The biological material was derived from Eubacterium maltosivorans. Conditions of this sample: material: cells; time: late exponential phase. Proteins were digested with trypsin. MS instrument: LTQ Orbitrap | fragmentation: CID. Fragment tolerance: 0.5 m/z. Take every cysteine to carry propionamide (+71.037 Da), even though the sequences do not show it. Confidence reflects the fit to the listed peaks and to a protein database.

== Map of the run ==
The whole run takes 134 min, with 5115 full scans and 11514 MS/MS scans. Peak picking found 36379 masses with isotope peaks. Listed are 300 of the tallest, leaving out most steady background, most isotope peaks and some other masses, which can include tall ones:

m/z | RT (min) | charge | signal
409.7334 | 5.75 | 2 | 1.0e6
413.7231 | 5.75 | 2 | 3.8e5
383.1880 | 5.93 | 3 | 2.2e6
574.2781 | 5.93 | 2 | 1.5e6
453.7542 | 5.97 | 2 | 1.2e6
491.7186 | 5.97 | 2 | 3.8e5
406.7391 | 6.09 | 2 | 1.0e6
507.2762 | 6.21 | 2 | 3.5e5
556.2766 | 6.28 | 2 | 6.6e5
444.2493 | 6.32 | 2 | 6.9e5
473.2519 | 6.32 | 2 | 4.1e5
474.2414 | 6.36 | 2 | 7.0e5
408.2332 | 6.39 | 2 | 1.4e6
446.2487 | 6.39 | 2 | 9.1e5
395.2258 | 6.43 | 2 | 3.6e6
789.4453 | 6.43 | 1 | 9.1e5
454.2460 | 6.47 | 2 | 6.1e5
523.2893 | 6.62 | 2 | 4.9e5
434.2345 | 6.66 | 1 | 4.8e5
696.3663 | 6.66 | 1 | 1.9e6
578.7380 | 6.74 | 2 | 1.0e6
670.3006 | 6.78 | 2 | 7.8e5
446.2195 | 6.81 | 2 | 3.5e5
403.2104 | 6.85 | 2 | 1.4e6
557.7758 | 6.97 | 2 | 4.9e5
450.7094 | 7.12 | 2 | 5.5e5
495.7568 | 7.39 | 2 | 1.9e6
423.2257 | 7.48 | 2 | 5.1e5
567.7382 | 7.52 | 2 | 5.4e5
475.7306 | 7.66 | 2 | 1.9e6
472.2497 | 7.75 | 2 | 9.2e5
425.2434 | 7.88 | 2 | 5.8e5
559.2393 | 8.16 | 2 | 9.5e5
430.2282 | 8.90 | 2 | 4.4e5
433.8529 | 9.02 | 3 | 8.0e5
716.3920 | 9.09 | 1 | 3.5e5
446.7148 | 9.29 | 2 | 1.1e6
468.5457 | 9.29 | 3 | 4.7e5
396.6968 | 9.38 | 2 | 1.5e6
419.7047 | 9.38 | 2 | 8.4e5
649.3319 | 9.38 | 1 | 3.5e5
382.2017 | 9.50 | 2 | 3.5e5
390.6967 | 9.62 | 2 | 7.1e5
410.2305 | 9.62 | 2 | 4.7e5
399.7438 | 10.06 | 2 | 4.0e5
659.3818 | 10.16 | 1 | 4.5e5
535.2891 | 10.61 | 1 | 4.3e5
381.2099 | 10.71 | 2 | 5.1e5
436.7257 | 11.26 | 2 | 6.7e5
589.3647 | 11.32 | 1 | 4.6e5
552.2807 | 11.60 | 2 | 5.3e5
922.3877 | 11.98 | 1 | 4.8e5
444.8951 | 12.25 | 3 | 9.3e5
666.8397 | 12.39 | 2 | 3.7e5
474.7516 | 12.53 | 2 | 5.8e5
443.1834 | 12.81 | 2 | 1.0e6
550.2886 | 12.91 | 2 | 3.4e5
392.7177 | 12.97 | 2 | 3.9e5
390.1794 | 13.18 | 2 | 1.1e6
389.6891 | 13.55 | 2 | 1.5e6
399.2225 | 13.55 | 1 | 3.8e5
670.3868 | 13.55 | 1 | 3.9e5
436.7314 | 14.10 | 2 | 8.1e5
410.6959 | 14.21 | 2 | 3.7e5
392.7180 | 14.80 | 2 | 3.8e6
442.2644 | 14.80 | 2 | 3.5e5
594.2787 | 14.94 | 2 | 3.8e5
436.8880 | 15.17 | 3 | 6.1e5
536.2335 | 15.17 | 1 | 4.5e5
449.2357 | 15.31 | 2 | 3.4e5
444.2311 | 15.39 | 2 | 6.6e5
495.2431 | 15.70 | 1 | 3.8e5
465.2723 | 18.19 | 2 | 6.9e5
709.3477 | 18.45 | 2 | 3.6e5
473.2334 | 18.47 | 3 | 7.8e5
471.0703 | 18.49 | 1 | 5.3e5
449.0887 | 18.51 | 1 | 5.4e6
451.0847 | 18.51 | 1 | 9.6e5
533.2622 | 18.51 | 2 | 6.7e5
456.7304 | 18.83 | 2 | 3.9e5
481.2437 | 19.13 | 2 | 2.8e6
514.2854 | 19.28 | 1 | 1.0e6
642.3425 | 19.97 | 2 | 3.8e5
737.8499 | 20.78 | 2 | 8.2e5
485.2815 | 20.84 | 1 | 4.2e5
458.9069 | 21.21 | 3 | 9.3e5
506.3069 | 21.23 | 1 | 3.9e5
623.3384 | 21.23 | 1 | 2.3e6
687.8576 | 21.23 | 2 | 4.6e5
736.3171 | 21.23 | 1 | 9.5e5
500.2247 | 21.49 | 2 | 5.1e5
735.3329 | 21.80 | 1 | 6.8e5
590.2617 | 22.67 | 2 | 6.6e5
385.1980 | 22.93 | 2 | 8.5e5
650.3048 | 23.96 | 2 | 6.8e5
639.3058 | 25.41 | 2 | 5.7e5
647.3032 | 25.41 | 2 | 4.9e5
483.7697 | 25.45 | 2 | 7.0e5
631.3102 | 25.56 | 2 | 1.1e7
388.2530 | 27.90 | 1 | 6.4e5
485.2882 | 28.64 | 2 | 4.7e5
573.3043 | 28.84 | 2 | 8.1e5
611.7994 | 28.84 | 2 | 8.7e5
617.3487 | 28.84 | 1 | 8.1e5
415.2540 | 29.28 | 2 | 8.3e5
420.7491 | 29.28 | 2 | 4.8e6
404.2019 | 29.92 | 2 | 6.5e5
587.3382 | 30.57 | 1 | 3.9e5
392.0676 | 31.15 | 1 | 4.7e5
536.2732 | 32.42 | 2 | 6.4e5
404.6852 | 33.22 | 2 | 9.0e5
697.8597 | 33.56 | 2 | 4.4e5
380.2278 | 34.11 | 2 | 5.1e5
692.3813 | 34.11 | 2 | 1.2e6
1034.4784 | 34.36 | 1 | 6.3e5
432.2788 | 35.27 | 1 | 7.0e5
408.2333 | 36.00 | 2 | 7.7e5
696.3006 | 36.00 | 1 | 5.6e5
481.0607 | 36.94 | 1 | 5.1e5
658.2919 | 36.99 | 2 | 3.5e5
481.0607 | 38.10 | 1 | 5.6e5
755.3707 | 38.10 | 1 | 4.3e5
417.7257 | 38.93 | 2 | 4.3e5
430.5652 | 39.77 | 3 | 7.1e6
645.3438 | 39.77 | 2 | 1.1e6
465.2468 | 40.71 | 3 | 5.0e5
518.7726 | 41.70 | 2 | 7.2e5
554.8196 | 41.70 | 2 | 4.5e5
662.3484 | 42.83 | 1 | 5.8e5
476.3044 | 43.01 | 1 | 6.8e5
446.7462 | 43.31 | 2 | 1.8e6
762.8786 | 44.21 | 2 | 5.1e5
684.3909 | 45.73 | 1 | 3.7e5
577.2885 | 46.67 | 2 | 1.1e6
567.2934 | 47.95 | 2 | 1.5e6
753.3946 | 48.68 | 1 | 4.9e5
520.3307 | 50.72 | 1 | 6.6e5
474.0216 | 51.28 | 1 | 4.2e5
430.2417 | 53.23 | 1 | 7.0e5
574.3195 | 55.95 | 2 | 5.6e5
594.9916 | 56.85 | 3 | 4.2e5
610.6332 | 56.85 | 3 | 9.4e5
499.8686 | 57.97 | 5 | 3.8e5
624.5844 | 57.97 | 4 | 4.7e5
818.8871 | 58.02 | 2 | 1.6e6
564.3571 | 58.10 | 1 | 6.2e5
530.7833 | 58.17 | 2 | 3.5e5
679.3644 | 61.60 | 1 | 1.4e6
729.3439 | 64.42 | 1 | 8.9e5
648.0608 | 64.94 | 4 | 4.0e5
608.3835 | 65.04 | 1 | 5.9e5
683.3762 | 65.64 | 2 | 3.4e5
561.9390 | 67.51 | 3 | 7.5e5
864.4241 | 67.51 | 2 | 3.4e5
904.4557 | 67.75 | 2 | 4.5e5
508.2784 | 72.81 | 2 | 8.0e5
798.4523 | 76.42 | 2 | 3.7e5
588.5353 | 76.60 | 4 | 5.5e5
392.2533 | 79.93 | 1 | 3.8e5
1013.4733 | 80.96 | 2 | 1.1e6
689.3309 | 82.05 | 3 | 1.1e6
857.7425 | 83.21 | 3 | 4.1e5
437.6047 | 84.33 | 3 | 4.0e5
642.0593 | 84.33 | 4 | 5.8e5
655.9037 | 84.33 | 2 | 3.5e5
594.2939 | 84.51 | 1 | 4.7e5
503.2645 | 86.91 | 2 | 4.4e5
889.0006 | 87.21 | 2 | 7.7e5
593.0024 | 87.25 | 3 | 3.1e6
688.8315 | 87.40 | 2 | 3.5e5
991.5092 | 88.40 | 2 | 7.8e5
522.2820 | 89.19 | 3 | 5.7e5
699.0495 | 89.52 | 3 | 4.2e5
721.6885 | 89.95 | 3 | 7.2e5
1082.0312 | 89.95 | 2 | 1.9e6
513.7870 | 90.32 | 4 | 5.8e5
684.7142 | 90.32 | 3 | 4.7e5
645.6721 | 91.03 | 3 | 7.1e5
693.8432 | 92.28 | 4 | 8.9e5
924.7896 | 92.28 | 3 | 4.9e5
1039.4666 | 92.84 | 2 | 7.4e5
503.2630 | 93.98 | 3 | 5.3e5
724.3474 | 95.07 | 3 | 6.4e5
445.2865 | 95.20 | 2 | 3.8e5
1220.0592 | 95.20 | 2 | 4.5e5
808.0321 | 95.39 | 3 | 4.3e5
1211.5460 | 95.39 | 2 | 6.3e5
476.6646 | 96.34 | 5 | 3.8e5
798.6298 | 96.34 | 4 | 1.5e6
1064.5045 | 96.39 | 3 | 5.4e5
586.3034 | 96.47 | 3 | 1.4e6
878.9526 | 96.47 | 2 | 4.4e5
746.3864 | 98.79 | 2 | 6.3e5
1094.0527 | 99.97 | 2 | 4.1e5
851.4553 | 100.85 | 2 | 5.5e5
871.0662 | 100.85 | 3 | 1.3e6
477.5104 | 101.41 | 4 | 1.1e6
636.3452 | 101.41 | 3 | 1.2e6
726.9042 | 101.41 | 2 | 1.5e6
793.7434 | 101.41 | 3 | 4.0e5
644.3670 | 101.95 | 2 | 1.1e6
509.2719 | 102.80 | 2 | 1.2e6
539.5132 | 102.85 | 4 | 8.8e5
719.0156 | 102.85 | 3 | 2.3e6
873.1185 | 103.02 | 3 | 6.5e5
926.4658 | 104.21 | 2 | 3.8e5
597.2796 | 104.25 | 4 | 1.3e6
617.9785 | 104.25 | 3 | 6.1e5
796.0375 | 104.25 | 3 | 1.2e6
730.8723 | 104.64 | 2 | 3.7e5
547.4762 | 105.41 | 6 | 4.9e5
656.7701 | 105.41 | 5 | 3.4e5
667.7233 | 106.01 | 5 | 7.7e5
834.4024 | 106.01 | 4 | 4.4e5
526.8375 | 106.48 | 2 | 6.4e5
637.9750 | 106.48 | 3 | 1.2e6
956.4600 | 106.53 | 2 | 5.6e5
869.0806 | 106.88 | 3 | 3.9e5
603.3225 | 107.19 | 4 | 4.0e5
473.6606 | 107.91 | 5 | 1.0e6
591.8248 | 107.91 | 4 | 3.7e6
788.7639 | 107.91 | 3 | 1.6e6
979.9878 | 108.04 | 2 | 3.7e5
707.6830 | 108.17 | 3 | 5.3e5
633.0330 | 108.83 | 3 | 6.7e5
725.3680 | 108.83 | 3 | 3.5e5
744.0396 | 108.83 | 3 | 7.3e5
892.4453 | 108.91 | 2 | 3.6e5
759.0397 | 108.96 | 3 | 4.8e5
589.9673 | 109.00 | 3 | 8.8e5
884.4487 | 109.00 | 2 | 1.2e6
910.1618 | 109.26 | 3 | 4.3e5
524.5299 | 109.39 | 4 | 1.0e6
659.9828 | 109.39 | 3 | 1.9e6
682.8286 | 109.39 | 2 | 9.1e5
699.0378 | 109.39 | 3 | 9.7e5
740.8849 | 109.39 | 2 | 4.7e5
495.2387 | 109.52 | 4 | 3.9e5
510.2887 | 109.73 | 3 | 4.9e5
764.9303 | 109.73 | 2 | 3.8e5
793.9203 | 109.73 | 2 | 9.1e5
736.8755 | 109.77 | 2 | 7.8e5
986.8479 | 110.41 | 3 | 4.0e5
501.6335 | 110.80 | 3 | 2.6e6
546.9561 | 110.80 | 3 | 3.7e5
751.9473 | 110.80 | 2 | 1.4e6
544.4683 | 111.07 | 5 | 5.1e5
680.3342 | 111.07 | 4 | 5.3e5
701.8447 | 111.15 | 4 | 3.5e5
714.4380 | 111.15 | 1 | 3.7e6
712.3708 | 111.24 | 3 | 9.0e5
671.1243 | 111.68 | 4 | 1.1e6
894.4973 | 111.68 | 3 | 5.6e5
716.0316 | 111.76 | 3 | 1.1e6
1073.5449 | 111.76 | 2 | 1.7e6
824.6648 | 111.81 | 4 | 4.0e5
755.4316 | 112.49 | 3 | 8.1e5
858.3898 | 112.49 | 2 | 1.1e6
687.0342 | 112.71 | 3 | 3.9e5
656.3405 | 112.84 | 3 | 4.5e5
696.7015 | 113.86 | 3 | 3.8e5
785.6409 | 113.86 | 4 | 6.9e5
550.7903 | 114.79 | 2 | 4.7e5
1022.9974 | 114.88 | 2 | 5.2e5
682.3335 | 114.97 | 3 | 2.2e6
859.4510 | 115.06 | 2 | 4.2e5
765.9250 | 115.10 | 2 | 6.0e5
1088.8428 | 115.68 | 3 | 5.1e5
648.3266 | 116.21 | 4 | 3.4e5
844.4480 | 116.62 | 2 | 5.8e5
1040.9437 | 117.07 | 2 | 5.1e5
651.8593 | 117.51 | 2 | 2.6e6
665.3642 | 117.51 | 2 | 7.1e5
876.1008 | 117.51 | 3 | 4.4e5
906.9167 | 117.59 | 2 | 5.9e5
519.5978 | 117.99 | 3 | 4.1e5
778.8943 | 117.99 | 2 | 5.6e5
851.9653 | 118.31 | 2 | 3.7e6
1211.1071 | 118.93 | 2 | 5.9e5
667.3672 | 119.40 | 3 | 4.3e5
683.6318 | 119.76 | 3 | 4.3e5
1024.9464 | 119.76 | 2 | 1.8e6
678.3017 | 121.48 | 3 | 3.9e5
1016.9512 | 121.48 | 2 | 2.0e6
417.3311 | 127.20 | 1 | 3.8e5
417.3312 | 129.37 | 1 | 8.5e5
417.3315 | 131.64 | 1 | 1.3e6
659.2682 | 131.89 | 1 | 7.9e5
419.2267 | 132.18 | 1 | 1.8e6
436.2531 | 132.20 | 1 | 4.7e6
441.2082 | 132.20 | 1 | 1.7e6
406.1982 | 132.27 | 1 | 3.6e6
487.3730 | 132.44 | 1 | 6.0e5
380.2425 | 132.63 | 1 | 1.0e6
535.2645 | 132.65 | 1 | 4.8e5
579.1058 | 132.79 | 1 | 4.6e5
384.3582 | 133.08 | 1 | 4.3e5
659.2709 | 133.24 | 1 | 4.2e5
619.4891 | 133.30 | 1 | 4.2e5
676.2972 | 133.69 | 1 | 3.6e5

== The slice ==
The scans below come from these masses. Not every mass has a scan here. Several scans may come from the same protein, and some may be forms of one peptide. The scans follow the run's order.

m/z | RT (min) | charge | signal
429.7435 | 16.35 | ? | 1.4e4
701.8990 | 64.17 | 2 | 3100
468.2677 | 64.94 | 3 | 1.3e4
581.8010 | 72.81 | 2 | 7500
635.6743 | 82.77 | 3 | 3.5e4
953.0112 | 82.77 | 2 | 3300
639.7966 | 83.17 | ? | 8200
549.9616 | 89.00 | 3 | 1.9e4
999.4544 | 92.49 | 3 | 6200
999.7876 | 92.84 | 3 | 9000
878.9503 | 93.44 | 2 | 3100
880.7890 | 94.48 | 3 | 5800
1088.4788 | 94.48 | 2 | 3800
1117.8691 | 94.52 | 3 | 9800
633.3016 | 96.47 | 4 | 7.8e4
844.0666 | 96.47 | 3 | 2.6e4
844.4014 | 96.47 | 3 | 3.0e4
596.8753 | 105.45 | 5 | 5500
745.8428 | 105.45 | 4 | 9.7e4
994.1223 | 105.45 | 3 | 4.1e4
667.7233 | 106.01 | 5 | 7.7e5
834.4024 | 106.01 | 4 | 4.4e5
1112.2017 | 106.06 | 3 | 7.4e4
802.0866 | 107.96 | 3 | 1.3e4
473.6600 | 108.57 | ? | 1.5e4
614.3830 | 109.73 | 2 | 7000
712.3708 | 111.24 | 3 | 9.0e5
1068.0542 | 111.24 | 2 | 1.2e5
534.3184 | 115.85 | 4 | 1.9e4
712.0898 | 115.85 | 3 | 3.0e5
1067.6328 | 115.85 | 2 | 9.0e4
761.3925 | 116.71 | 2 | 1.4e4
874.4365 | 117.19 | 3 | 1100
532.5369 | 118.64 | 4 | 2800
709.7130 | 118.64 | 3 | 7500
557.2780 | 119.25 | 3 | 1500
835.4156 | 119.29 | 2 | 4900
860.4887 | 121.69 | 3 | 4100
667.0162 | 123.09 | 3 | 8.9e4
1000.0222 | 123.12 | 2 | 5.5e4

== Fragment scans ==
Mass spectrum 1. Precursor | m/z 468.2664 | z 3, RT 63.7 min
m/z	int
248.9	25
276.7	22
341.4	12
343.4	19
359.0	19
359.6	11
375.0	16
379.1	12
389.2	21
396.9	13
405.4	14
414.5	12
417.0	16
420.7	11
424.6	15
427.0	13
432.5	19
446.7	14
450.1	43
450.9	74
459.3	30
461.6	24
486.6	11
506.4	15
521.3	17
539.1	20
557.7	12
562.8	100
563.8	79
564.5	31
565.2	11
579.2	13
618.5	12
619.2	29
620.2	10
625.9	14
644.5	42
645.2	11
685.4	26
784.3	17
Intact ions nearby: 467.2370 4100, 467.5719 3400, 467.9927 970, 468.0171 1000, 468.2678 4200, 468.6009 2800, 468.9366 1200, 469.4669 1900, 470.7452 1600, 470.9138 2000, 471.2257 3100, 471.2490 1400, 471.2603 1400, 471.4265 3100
Sequence: YLNEVVPALKEK
Confidence: 98%
Alternative assignments: none
What each peak is: 343.4: y6²⁺ | 359.6: b6²⁺ | 564.5: b10²⁺ | 619.2: b5 | 685.4: y6 | 784.3: y7

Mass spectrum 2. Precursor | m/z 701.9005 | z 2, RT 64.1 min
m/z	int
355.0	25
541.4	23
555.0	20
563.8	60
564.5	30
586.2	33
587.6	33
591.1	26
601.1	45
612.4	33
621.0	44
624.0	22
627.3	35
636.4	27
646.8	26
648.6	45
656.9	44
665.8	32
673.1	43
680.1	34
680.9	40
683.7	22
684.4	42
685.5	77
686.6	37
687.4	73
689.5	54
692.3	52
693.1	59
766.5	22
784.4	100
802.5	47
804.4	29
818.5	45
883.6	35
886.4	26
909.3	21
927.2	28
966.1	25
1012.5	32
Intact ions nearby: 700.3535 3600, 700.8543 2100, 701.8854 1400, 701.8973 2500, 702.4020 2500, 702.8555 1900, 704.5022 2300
Sequence: YLNEVVPALKEK
Confidence: 99%
Alternative assignments: none
What each peak is: 555.0: y10-H2O²⁺ | 563.8: y10²⁺ | 685.5: y6 | 686.6: y6 isotope | 693.1: prec-H2O²⁺ | 766.5: y7-H2O | 784.4: y7 | 883.6: y8 | 886.4: b8 | 1012.5: y9

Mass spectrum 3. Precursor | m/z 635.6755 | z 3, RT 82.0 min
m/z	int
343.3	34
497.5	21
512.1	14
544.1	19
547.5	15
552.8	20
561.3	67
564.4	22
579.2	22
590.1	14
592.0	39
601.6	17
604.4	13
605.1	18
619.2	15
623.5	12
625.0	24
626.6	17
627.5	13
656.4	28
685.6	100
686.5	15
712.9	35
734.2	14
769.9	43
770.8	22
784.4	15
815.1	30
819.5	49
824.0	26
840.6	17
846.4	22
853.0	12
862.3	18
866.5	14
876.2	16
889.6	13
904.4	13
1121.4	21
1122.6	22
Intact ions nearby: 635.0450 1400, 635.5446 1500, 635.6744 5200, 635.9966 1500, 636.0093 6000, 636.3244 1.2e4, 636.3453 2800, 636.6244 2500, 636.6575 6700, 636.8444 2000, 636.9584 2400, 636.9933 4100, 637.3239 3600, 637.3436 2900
Compared with scan 1, the neutral mass is about 502.23 Da heavier. Shared peaks include that scan's y6, y6²⁺ and y7. Moved by the same mass: that scan's b5 to 1121.4 (b9 here).
Sequence: MQDKYLNEVVPALKEK
Confidence: 90%
Alternative assignments: none
What each peak is: 343.3: y6²⁺ | 512.1: b8²⁺ | 561.3: b9²⁺ | 592.0: y15³⁺ | 685.6: y6 | 686.5: y6 isotope | 784.4: y7 | 1121.4: b9

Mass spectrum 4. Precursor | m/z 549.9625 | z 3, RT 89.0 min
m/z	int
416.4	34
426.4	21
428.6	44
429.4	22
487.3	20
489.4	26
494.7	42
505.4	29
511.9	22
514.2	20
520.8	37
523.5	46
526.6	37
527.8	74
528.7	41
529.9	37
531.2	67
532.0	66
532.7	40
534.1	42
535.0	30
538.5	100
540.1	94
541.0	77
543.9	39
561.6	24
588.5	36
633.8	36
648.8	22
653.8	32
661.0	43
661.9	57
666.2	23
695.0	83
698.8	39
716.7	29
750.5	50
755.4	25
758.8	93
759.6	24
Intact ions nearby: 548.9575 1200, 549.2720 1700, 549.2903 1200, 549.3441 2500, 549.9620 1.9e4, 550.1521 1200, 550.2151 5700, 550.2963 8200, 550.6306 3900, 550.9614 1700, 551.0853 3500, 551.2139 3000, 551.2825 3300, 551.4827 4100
Sequence: MQDKYLNEVVPALK
Confidence: 98%
Alternative assignments: none
What each peak is: 426.4: y8-H2O²⁺ | 511.9: b8²⁺ | 561.6: b9²⁺ | 666.2: b5 | 695.0: y12²⁺ or b12²⁺ | 755.4: y7 | 758.8: y13²⁺

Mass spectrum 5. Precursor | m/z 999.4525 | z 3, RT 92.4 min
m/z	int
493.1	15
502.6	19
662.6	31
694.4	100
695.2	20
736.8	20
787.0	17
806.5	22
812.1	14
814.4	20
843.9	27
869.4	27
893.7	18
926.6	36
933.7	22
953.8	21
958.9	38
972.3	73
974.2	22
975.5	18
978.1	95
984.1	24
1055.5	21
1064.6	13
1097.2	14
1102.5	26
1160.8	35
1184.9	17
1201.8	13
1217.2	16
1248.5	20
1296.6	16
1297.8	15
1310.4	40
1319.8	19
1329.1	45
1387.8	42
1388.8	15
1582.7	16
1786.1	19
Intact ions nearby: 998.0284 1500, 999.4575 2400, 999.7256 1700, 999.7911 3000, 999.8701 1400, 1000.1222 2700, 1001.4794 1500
Sequence: YAEEALKYNLDGLEPM(+15.99)EDYEEHPPK
Confidence: 90%
Alternative assignments: none
What each peak is: 694.4: y11²⁺ | 812.1: y20³⁺ | 843.9: y14²⁺ | 1064.6: b9-H2O | 1160.8: y19²⁺ | 1217.2: y20²⁺ | 1319.8: b22-H2O²⁺ | 1387.8: y11 | 1388.8: y11 isotope

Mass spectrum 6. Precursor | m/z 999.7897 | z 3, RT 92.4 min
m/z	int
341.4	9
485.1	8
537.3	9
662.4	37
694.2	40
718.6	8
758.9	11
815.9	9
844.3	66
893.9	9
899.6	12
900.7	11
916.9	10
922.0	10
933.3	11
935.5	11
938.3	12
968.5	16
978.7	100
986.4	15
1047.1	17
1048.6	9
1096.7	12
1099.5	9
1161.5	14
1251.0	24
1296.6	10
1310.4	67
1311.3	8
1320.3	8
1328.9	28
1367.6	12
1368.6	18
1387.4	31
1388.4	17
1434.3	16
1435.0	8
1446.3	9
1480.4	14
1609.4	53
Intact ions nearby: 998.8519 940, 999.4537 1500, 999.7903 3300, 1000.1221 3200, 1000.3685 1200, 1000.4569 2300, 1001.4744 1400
Sequence: YAEEALKYNLDGLEPM(+15.99)EDYEEHPPK at M+1
Confidence: 80%
Alternative assignments: YAEEALKYN(+0.98)LDGLEPM(+15.99)EDYEEHPPK (10%)
The 1 Da shift has two readings: isotope or deamidation.
What each peak is, taking the likeliest candidate: 485.1: b8²⁺ | 694.2: y11²⁺ | 758.9: y12²⁺ | 844.3: y14²⁺ | 968.5: b8 | 1096.7: y18²⁺ | 1251.0: b21-H2O²⁺ | 1310.4: b11 | 1311.3: b11 isotope | 1328.9: b22²⁺ | 1367.6: b12 | 1368.6: b23-NH3²⁺ or b23-H2O²⁺ | 1387.4: y11 | 1388.4: y11 isotope | 1480.4: b13 | 1609.4: b14

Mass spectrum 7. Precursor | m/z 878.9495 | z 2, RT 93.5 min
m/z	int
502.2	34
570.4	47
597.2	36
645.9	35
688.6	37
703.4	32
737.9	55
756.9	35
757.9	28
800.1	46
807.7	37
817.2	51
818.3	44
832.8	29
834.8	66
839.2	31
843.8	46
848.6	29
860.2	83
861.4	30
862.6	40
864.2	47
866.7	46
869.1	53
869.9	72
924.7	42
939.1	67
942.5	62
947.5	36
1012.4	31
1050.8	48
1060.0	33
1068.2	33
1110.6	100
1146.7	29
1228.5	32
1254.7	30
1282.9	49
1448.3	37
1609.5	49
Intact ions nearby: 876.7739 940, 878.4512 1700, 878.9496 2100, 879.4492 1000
Sequence: no confident match

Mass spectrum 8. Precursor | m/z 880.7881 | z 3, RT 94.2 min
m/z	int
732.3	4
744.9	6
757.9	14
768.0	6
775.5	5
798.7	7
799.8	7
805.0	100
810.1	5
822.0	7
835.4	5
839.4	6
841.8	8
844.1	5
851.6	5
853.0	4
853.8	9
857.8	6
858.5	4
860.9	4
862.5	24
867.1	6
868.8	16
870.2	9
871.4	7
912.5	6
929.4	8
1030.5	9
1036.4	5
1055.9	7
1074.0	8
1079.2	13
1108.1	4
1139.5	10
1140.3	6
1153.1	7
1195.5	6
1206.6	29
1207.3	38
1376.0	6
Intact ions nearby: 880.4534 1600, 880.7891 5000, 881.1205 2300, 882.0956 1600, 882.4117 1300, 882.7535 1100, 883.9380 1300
Sequence: QVPGTSNVEVDPETGVLIRDGIESK at M+1
Confidence: 80%
Alternative assignments: QVPGTSN(+0.98)VEVDPETGVLIRDGIESK (5%)
The 1 Da shift has two readings: isotope or deamidation.
What each peak is, taking the likeliest candidate: 757.9: y14²⁺ | 805.0: y23³⁺ | 912.5: b9 | 929.4: y17²⁺ | 1030.5: y9 | 1074.0: b21-NH3²⁺ or b21-H2O²⁺ | 1079.2: y20²⁺ | 1139.5: b22²⁺ | 1206.6: y23²⁺

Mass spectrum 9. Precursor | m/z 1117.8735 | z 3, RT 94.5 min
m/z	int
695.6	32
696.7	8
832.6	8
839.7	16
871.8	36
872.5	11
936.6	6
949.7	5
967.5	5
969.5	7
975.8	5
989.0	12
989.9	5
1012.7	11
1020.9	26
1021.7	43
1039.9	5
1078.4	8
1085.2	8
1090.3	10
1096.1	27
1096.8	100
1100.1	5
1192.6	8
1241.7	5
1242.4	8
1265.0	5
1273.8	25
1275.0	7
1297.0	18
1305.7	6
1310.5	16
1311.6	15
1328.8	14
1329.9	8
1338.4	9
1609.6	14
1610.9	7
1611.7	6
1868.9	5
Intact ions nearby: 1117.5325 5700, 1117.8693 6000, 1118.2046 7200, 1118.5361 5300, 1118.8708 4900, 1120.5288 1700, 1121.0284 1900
Sequence: YAEEALKYNLDGLEPM(+15.99)EDYEEHPPKVVR at M+1
Confidence: 70%
Alternative assignments: YAEEALKYN(+0.98)LDGLEPM(+15.99)EDYEEHPPKVVR (15%)
The 1 Da shift has two readings: isotope or deamidation.
What each peak is, taking the likeliest candidate: 695.6: y6 | 696.7: y6 isotope | 832.6: y7 | 871.8: y14²⁺ | 1020.9: y17²⁺ | 1078.4: y18²⁺ | 1090.3: y9 | 1192.6: y20²⁺ | 1273.8: y21²⁺ | 1310.5: b11 | 1311.6: b11 isotope | 1328.8: b22²⁺ or y22-H2O²⁺ | 1609.6: b14

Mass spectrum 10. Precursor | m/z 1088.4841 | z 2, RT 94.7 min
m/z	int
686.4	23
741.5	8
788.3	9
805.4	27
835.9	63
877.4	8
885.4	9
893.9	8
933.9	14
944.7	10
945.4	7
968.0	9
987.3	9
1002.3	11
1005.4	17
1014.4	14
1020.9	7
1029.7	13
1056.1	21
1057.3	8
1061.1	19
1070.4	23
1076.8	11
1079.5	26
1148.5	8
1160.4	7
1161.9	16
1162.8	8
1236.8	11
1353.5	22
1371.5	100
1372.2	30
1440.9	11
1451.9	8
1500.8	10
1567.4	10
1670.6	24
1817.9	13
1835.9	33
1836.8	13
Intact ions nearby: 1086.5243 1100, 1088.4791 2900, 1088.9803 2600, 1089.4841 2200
Sequence: YNLDGLEPMEDYEEHPPK
Confidence: 90%
Alternative assignments: none
What each peak is: 686.4: y11²⁺ | 788.3: b7-NH3 | 805.4: b7 | 835.9: y14²⁺ | 885.4: b8-NH3 | 1014.4: y8 | 1079.5: prec-H2O²⁺ | 1371.5: y11 | 1440.9: b12 | 1500.8: y12 | 1817.9: b15-H2O | 1835.9: b15 | 1836.8: b15 isotope

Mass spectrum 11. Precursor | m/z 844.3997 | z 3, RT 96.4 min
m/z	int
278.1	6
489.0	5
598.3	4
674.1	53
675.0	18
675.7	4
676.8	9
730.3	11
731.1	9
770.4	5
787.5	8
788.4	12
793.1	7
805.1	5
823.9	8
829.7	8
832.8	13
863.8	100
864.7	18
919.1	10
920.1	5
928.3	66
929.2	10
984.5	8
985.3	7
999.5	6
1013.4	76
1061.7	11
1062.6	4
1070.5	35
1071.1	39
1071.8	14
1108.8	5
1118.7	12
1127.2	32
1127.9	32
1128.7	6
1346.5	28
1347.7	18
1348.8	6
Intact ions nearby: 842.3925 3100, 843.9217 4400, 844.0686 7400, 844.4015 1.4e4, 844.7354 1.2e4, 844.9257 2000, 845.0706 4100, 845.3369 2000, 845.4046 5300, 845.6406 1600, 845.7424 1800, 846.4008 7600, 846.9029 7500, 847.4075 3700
Sequence: YNLDGLEPMEDYEEHPPKVVR at M+1
Confidence: 90%
Alternative assignments: none
What each peak is: 278.1: b2 | 598.3: y5 | 787.5: b7-H2O | 788.4: b7-NH3 | 832.8: y7 | 863.8: y14²⁺ | 928.3: y15²⁺ | 984.5: y16²⁺ | 1013.4: y17²⁺ | 1061.7: y18-H2O²⁺ | 1070.5: y18²⁺ | 1127.2: y19²⁺

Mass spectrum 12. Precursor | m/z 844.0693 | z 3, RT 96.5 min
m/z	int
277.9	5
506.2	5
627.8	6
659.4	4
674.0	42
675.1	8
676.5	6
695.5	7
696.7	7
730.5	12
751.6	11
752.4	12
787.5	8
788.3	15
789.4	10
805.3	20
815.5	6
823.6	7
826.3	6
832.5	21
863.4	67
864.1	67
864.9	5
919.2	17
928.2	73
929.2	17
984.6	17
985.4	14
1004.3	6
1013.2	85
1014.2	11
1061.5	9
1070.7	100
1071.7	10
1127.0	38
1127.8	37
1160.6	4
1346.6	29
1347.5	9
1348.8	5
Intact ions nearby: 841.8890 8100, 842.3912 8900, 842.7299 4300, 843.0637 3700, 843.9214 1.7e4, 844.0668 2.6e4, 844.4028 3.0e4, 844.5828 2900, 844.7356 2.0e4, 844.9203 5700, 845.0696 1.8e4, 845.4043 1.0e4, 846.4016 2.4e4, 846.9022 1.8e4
Against scan 10, the neutral mass is about 354.23 Da heavier. Shared peaks include that scan's b7. Moved by the same mass, divided by the ion's charge: scan 10's y11²⁺ to 863.4 (y14²⁺ here), y14²⁺ to 1013.2 (y17²⁺ here).
Sequence: YNLDGLEPMEDYEEHPPKVVR
Confidence: 90%
Alternative assignments: none
What each peak is: 277.9: b2 | 506.2: b4 | 627.8: y10²⁺ | 659.4: b6-NH3 | 695.5: y6 | 787.5: b7-H2O | 788.3: b7-NH3 | 805.3: b7 | 832.5: y7 | 863.4: y14²⁺ | 919.2: y15-H2O²⁺ | 928.2: y15²⁺ | 984.6: y16²⁺ | 1013.2: y17²⁺ | 1061.5: y18-H2O²⁺ | 1070.7: y18²⁺ | 1127.0: y19²⁺

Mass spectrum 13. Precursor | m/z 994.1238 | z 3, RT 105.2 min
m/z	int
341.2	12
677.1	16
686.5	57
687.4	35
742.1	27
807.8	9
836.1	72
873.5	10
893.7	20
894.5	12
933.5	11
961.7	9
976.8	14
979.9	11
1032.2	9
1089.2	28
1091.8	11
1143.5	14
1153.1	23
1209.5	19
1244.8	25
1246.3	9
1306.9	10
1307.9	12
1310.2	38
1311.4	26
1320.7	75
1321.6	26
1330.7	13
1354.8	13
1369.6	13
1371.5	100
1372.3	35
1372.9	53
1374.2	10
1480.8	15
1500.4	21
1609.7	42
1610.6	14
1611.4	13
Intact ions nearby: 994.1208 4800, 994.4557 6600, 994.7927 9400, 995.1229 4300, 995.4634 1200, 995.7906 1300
Compared with scan 5, this peptide measures about 15.99 Da lighter. Moved by the same mass, divided by the ion's charge: that scan's y11 to 1371.5, y11²⁺ to 686.5, y14²⁺ to 836.1, y20²⁺ to 1209.5.
Sequence: YAEEALKYNLDGLEPMEDYEEHPPK
Confidence: 90%
Alternative assignments: none
What each peak is: 341.2: y3 | 677.1: b6 | 686.5: y11²⁺ | 807.8: y13²⁺ | 836.1: y14²⁺ | 893.7: y15²⁺ | 1143.5: y9 | 1209.5: y20²⁺ | 1244.8: y21²⁺ | 1320.7: b22²⁺ | 1371.5: y11 | 1480.8: b13 | 1500.4: y12 | 1609.7: b14 | 1610.6: b14 isotope

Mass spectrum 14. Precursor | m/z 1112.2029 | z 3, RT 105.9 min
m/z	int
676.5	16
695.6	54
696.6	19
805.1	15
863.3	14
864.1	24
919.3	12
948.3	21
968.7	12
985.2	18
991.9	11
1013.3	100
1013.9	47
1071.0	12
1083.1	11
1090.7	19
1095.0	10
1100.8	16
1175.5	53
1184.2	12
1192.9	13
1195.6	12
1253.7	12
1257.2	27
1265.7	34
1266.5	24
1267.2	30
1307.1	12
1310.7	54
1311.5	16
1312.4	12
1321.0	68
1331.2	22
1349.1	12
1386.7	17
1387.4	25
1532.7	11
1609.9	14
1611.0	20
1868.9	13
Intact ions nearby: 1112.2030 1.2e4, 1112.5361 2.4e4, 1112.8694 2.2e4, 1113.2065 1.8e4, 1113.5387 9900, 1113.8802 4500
Relative to scan 13, this peptide measures about 354.24 Da heavier. Recurring here: scan 13's b14 and b22²⁺. Moved by the same mass, divided by the ion's charge: that scan's y3 to 695.6 (y6 here), y11²⁺ to 863.3 (y14²⁺ here), y14²⁺ to 1013.3 (y17²⁺ here), y20²⁺ to 1386.7 (y23²⁺ here).
Sequence: YAEEALKYNLDGLEPMEDYEEHPPKVVR
Confidence: 90%
Alternative assignments: none
What each peak is: 695.6: y6 | 696.6: y6 isotope | 863.3: y14²⁺ | 948.3: y24³⁺ | 968.7: b8 | 1013.3: y17²⁺ | 1090.7: y9 | 1184.2: y20²⁺ | 1195.6: b10 | 1253.7: y10 | 1265.7: y21²⁺ | 1310.7: b11 | 1311.5: b11 isotope | 1321.0: b22²⁺ | 1386.7: y23²⁺ | 1609.9: b14

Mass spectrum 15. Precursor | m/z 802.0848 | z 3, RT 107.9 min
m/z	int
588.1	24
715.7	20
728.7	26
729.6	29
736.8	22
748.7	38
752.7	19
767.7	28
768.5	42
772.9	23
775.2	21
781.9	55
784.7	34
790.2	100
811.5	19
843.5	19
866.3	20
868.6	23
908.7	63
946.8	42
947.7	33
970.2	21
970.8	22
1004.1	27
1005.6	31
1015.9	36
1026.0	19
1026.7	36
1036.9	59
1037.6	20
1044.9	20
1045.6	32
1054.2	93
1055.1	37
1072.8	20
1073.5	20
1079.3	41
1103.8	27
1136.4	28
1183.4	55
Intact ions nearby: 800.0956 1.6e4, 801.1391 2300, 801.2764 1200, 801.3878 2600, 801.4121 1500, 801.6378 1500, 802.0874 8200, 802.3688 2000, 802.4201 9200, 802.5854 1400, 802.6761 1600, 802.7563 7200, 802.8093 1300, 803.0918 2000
Sequence: TPVGGTGVDSPEAAWHLSAPLITK
Confidence: 90%
Alternative assignments: none
What each peak is: 729.6: y7 | 767.7: y14²⁺ | 768.5: y23³⁺ | 772.9: b16-H2O²⁺ | 781.9: b16²⁺ | 868.6: y16²⁺ | 946.8: y18²⁺ | 1026.0: y20²⁺ | 1054.2: y21²⁺ | 1079.3: b22²⁺ | 1103.8: y22²⁺

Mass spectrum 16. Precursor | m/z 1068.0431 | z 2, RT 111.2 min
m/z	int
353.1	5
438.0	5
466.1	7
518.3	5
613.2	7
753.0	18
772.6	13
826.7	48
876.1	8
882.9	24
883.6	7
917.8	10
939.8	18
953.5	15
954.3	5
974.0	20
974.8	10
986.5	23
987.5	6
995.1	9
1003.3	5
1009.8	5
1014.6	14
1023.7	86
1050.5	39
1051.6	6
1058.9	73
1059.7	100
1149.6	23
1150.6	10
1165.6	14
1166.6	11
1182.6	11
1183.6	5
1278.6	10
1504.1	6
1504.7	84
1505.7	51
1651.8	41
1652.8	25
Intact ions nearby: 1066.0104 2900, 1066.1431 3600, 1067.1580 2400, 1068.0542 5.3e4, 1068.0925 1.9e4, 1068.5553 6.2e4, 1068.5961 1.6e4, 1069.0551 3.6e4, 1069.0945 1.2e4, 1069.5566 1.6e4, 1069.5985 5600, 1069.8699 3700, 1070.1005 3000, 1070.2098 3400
Sequence: EQLIFPEIDYDKVEQIR
Confidence: 90%
Alternative assignments: none
What each peak is: 353.1: b3-H2O | 466.1: b4-H2O | 753.0: y12²⁺ | 772.6: y6 | 826.7: y13²⁺ | 882.9: y14²⁺ | 939.8: y15²⁺ | 953.5: b8-NH3 | 954.3: b8-NH3 isotope | 1050.5: y8 | 1051.6: y8 isotope | 1058.9: prec-H2O²⁺ | 1165.6: y9 | 1166.6: y9 isotope | 1278.6: y10 | 1504.7: y12 | 1505.7: y12 isotope | 1651.8: y13 | 1652.8: y13 isotope

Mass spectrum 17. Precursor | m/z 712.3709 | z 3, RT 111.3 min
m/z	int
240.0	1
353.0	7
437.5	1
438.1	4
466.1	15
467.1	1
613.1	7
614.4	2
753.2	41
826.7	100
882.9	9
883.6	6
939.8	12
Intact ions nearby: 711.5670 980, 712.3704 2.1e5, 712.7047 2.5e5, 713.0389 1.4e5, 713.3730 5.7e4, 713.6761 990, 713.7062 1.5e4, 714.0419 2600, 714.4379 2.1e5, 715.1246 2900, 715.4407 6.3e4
The same neutral mass as scan 16, in a different charge state and at about the same time. Recurring here: that scan's y12²⁺, y13²⁺, y14²⁺ and y15²⁺.
Sequence: EQLIFPEIDYDKVEQIR
Confidence: 90%
Alternative assignments: none
What each peak is: 353.0: b3-H2O | 466.1: b4-H2O | 467.1: b4-H2O isotope | 753.2: y12²⁺ | 826.7: y13²⁺ | 882.9: y14²⁺ | 939.8: y15²⁺

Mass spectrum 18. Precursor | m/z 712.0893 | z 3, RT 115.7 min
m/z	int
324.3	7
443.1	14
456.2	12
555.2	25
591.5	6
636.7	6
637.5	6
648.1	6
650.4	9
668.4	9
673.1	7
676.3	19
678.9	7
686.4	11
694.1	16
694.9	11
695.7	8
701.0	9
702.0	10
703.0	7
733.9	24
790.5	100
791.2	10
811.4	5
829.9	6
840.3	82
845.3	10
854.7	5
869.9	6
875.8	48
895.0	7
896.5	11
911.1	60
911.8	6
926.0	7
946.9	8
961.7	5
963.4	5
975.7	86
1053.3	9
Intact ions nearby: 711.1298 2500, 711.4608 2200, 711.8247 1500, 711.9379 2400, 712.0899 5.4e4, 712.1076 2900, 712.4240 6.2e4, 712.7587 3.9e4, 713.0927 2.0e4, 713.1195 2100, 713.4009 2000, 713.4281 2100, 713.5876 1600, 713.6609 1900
Sequence: ALEAAVIDLGIIAGQRPVVTK
Confidence: 99%
Alternative assignments: none
What each peak is: 443.1: y8²⁺ | 456.2: b5 | 555.2: b6 | 591.5: y11²⁺ | 650.4: b7-H2O | 668.4: b7 | 676.3: y13²⁺ | 733.9: y14²⁺ | 790.5: y15²⁺ | 840.3: y16²⁺ | 845.3: b17²⁺ | 875.8: y17²⁺ | 896.5: b9 | 911.1: y18²⁺ | 975.7: y19²⁺

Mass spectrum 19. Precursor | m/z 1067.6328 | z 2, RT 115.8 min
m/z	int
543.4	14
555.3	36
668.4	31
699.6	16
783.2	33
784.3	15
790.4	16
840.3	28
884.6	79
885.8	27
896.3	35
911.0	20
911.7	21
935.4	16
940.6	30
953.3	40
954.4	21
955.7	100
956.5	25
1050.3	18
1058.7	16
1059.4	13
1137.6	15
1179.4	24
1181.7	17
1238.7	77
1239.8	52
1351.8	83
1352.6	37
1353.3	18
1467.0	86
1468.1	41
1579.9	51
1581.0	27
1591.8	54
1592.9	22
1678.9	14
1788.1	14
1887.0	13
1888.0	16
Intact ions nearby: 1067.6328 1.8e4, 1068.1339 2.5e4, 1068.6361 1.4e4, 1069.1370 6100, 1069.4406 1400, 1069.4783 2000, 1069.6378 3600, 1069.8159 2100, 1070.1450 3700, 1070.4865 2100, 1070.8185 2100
The same neutral mass as scan 18, at another charge and at about the same time. The peaks in common include that scan's b6, b7, b9, y15²⁺, y16²⁺ and y18²⁺.
Sequence: ALEAAVIDLGIIAGQRPVVTK
Confidence: 99%
Alternative assignments: none
What each peak is: 543.4: y5 | 555.3: b6 | 668.4: b7 | 699.6: y6 | 783.2: b8 | 784.3: b8 isotope | 790.4: y15²⁺ | 840.3: y16²⁺ | 884.6: y8 | 885.8: y8 isotope | 896.3: b9 | 911.0: y18²⁺ | 935.4: b10-H2O | 953.3: b10 | 954.4: b10 isotope | 955.7: y9 | 956.5: y9 isotope | 1058.7: prec-H2O²⁺ | 1059.4: prec-NH3²⁺ | 1179.4: b12 | 1181.7: y11 | 1238.7: y12 | 1239.8: y12 isotope | 1351.8: y13 | 1352.6: y13 isotope | 1467.0: y14 | 1468.1: y14 isotope | 1579.9: y15 | 1581.0: y15 isotope | 1591.8: b16 | 1592.9: b16 isotope | 1678.9: y16 | 1788.1: b18 | 1887.0: b19 | 1888.0: b19 isotope

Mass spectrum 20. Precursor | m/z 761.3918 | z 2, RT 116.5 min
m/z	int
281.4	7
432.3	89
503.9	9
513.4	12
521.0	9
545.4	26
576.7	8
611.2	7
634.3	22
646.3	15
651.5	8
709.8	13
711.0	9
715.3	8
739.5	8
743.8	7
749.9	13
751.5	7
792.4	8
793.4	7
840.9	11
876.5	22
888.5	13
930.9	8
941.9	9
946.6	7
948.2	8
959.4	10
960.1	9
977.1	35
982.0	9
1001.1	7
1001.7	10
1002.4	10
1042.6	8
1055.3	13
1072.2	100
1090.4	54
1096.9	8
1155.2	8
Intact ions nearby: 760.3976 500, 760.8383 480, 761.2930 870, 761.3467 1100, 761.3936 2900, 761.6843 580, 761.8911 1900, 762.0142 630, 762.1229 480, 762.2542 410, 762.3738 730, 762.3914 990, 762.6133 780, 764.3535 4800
Sequence: NFQMLEITIPMGK
Confidence: 90%
Alternative assignments: none
What each peak is: 432.3: y4 | 521.0: b4 | 545.4: y5 | 634.3: b5 | 646.3: y6 | 876.5: b7 | 888.5: y8 | 959.4: b8-H2O | 1001.7: y9 | 1090.4: b9

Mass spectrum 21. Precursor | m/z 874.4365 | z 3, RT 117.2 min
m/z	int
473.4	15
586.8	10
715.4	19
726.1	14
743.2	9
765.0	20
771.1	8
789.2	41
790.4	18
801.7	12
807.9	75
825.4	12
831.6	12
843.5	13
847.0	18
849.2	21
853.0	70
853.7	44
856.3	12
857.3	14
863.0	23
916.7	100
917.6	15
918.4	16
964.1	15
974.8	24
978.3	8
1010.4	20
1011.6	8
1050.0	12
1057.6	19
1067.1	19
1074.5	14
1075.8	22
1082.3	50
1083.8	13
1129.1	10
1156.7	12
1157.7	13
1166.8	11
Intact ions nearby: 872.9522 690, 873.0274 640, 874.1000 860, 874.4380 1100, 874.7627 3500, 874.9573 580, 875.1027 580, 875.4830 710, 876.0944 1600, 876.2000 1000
Sequence: AEEKSEDM(+15.99)AGSIEAVVDKLEGQLR at M+1
Confidence: 90%
Alternative assignments: none
What each peak is: 715.4: y6 | 789.2: b7 | 790.4: b7 isotope | 807.9: y15²⁺ or y22³⁺ | 825.4: y7-H2O | 843.5: y7 | 916.7: y17²⁺ | 918.4: b8-H2O | 1010.4: b19²⁺ | 1057.6: y9 | 1074.5: b20²⁺ | 1082.3: y20²⁺ | 1156.7: y10

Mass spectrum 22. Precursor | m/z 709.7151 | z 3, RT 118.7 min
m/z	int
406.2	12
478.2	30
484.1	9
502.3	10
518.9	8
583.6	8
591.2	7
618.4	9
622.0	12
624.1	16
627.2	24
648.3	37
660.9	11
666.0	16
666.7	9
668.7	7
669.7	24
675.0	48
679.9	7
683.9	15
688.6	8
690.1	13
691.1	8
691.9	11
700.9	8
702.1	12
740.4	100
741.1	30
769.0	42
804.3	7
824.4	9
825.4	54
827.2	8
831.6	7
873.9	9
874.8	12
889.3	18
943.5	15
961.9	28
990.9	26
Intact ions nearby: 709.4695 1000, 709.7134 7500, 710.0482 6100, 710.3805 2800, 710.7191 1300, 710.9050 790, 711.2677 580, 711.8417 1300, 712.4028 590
Sequence: KTDEEAHELLSLLGLPYAK
Confidence: 99%
Alternative assignments: none
What each peak is: 406.2: b7²⁺ | 478.2: y4 | 618.4: b11-H2O²⁺ | 627.2: b11²⁺ | 648.3: y6 | 675.0: b12-H2O²⁺ | 683.9: b12²⁺ | 740.4: b13²⁺ | 769.0: b14²⁺ | 825.4: b15²⁺

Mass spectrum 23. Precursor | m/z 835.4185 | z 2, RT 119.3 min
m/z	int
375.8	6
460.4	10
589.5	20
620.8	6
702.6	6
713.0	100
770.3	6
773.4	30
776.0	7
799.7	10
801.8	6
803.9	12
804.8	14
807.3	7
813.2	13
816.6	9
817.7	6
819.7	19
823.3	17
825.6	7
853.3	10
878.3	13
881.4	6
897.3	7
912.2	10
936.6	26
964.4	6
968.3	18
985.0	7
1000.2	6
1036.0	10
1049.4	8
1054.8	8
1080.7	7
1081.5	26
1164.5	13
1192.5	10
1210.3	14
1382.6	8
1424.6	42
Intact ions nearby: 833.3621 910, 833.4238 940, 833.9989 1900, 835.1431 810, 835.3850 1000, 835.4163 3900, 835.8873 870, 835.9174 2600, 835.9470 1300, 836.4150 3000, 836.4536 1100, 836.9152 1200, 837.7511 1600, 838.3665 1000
Sequence: MNPYDLYALETALR
Confidence: 99%
Alternative assignments: none
What each peak is: 460.4: y4 | 589.5: y5 | 713.0: y12²⁺ | 773.4: y7 | 897.3: b7 | 936.6: y8 | 968.3: b8 | 1049.4: y9 | 1081.5: b9 | 1164.5: y10 | 1192.5: b10-H2O | 1210.3: b10 | 1382.6: b12 | 1424.6: y12

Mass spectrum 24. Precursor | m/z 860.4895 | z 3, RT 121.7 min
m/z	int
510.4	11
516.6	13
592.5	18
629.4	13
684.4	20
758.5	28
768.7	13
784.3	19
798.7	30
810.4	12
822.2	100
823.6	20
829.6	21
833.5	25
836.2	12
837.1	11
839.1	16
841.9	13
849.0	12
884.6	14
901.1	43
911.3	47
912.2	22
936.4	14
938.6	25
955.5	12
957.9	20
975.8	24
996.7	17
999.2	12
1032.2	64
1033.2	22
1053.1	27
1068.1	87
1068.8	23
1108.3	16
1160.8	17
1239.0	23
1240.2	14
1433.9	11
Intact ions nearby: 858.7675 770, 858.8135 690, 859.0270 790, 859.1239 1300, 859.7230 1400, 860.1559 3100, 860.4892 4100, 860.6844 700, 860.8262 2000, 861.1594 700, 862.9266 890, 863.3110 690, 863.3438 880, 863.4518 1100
Sequence: DNSKALEAAVIDLGIIAGQRPVVTK at M+1
Confidence: 90%
Alternative assignments: none
What each peak is: 629.4: b6 | 758.5: b7 | 822.2: y24³⁺ | 829.6: b8 | 839.1: b17-H2O²⁺ | 884.6: y8 | 911.3: y18²⁺ | 975.8: y19²⁺ | 1032.2: y20²⁺ | 1068.1: y21²⁺ | 1239.0: y12

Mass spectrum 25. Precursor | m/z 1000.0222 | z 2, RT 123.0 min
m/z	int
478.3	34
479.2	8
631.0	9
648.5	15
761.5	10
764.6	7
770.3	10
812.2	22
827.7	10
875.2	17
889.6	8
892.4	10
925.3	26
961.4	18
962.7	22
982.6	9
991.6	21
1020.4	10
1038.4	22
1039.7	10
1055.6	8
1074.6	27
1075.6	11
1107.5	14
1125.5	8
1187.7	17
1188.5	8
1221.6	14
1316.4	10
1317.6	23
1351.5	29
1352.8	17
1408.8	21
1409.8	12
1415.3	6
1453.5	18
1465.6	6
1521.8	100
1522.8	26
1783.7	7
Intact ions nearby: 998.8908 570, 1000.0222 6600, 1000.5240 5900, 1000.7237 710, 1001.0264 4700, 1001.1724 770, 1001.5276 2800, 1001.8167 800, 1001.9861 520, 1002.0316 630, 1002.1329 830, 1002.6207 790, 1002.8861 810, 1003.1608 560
Sequence: TDEEAHELLSLLGLPYAK
Confidence: 99%
Alternative assignments: none
What each peak is: 478.3: y4 | 479.2: y4 isotope | 648.5: y6 | 761.5: y7 | 812.2: b7 | 827.7: y15²⁺ | 892.4: y16²⁺ | 925.3: b8 | 961.4: y9 | 1020.4: b9-H2O | 1038.4: b9 | 1074.6: y10 | 1075.6: y10 isotope | 1107.5: b10-H2O | 1125.5: b10 | 1187.7: y11 | 1188.5: y11 isotope | 1351.5: b12 | 1408.8: b13 | 1409.8: b13 isotope | 1521.8: b14 | 1522.8: b14 isotope

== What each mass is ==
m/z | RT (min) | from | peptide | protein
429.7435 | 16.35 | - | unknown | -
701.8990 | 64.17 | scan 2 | YLNEVVPALKEK | rplE
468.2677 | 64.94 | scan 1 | YLNEVVPALKEK | rplE
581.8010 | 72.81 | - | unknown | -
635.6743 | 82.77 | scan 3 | MQDKYLNEVVPALKEK | rplE
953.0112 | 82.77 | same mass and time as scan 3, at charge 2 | MQDKYLNEVVPALKEK | rplE
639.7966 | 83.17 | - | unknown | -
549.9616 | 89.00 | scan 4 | MQDKYLNEVVPALK | rplE
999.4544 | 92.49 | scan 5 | YAEEALKYNLDGLEPM(+15.99)EDYEEHPPK | raiA
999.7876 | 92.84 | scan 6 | YAEEALKYNLDGLEPM(+15.99)EDYEEHPPK at M+1 (uncertain) | raiA
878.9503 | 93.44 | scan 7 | unknown | -
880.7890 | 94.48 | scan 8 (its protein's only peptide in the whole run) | QVPGTSNVEVDPETGVLIRDGIESK at M+1 (uncertain) | Electron transfer flavoprotein small subunit (A0A4P9C478) (rests on one peptide)
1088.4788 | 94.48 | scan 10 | YNLDGLEPMEDYEEHPPK | raiA
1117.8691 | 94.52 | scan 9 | YAEEALKYNLDGLEPM(+15.99)EDYEEHPPKVVR at M+1 (uncertain) | raiA
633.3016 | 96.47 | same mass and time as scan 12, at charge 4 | YNLDGLEPMEDYEEHPPKVVR | raiA
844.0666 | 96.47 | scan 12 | YNLDGLEPMEDYEEHPPKVVR | raiA
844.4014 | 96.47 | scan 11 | YNLDGLEPMEDYEEHPPKVVR at M+1 | raiA
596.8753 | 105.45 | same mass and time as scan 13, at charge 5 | YAEEALKYNLDGLEPMEDYEEHPPK | raiA
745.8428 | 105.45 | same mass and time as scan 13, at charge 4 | YAEEALKYNLDGLEPMEDYEEHPPK | raiA
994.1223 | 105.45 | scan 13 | YAEEALKYNLDGLEPMEDYEEHPPK | raiA
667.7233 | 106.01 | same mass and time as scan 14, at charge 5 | YAEEALKYNLDGLEPMEDYEEHPPKVVR | raiA
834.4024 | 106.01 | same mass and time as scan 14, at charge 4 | YAEEALKYNLDGLEPMEDYEEHPPKVVR | raiA
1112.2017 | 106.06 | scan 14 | YAEEALKYNLDGLEPMEDYEEHPPKVVR | raiA
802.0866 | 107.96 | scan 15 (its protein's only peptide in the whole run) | TPVGGTGVDSPEAAWHLSAPLITK | ribD (rests on one peptide)
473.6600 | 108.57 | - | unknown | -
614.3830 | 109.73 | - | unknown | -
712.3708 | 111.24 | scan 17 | EQLIFPEIDYDKVEQIR | rplE
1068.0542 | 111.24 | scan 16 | EQLIFPEIDYDKVEQIR | rplE
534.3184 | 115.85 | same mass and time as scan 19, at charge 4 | ALEAAVIDLGIIAGQRPVVTK | rplE
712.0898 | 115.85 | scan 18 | ALEAAVIDLGIIAGQRPVVTK | rplE
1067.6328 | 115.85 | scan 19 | ALEAAVIDLGIIAGQRPVVTK | rplE
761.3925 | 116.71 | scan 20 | NFQMLEITIPMGK | raiA
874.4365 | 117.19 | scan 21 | AEEKSEDM(+15.99)AGSIEAVVDKLEGQLR at M+1 | raiA
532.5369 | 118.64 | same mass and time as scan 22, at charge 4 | KTDEEAHELLSLLGLPYAK | rplE
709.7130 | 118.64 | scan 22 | KTDEEAHELLSLLGLPYAK | rplE
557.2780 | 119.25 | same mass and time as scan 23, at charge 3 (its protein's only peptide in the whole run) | MNPYDLYALETALR | Electron transfer flavoprotein small subunit (A0A4P9C478) (rests on one peptide)
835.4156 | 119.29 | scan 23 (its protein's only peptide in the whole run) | MNPYDLYALETALR | Electron transfer flavoprotein small subunit (A0A4P9C478) (rests on one peptide)
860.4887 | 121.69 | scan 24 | DNSKALEAAVIDLGIIAGQRPVVTK at M+1 | rplE
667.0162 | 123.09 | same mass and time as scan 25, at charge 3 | TDEEAHELLSLLGLPYAK | rplE
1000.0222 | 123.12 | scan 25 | TDEEAHELLSLLGLPYAK | rplE

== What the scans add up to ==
- Scans 1, 2, 3, 4, 16, 17, 18, 19, 22, 24 and 25: 8 peptides of Large ribosomal subunit protein uL5 (rplE, A0A4P9C8B4). These scans cover residues 4-19, 45-69, 134-150 and 161-179 of its 179 residues.
- Scans 5, 6, 9, 10, 11, 12, 13, 14, 20 and 21: 6 peptides of Ribosome hibernation promoting factor (raiA, A0A4P9CE77). These scans cover residues 46-58, 63-86 and 96-123 of its 177 residues.
- Scans 8 and 23: 2 peptides of Electron transfer flavoprotein small subunit (CPZ25_002235, A0A4P9C478). These scans cover residues 9-47 of its 263 residues.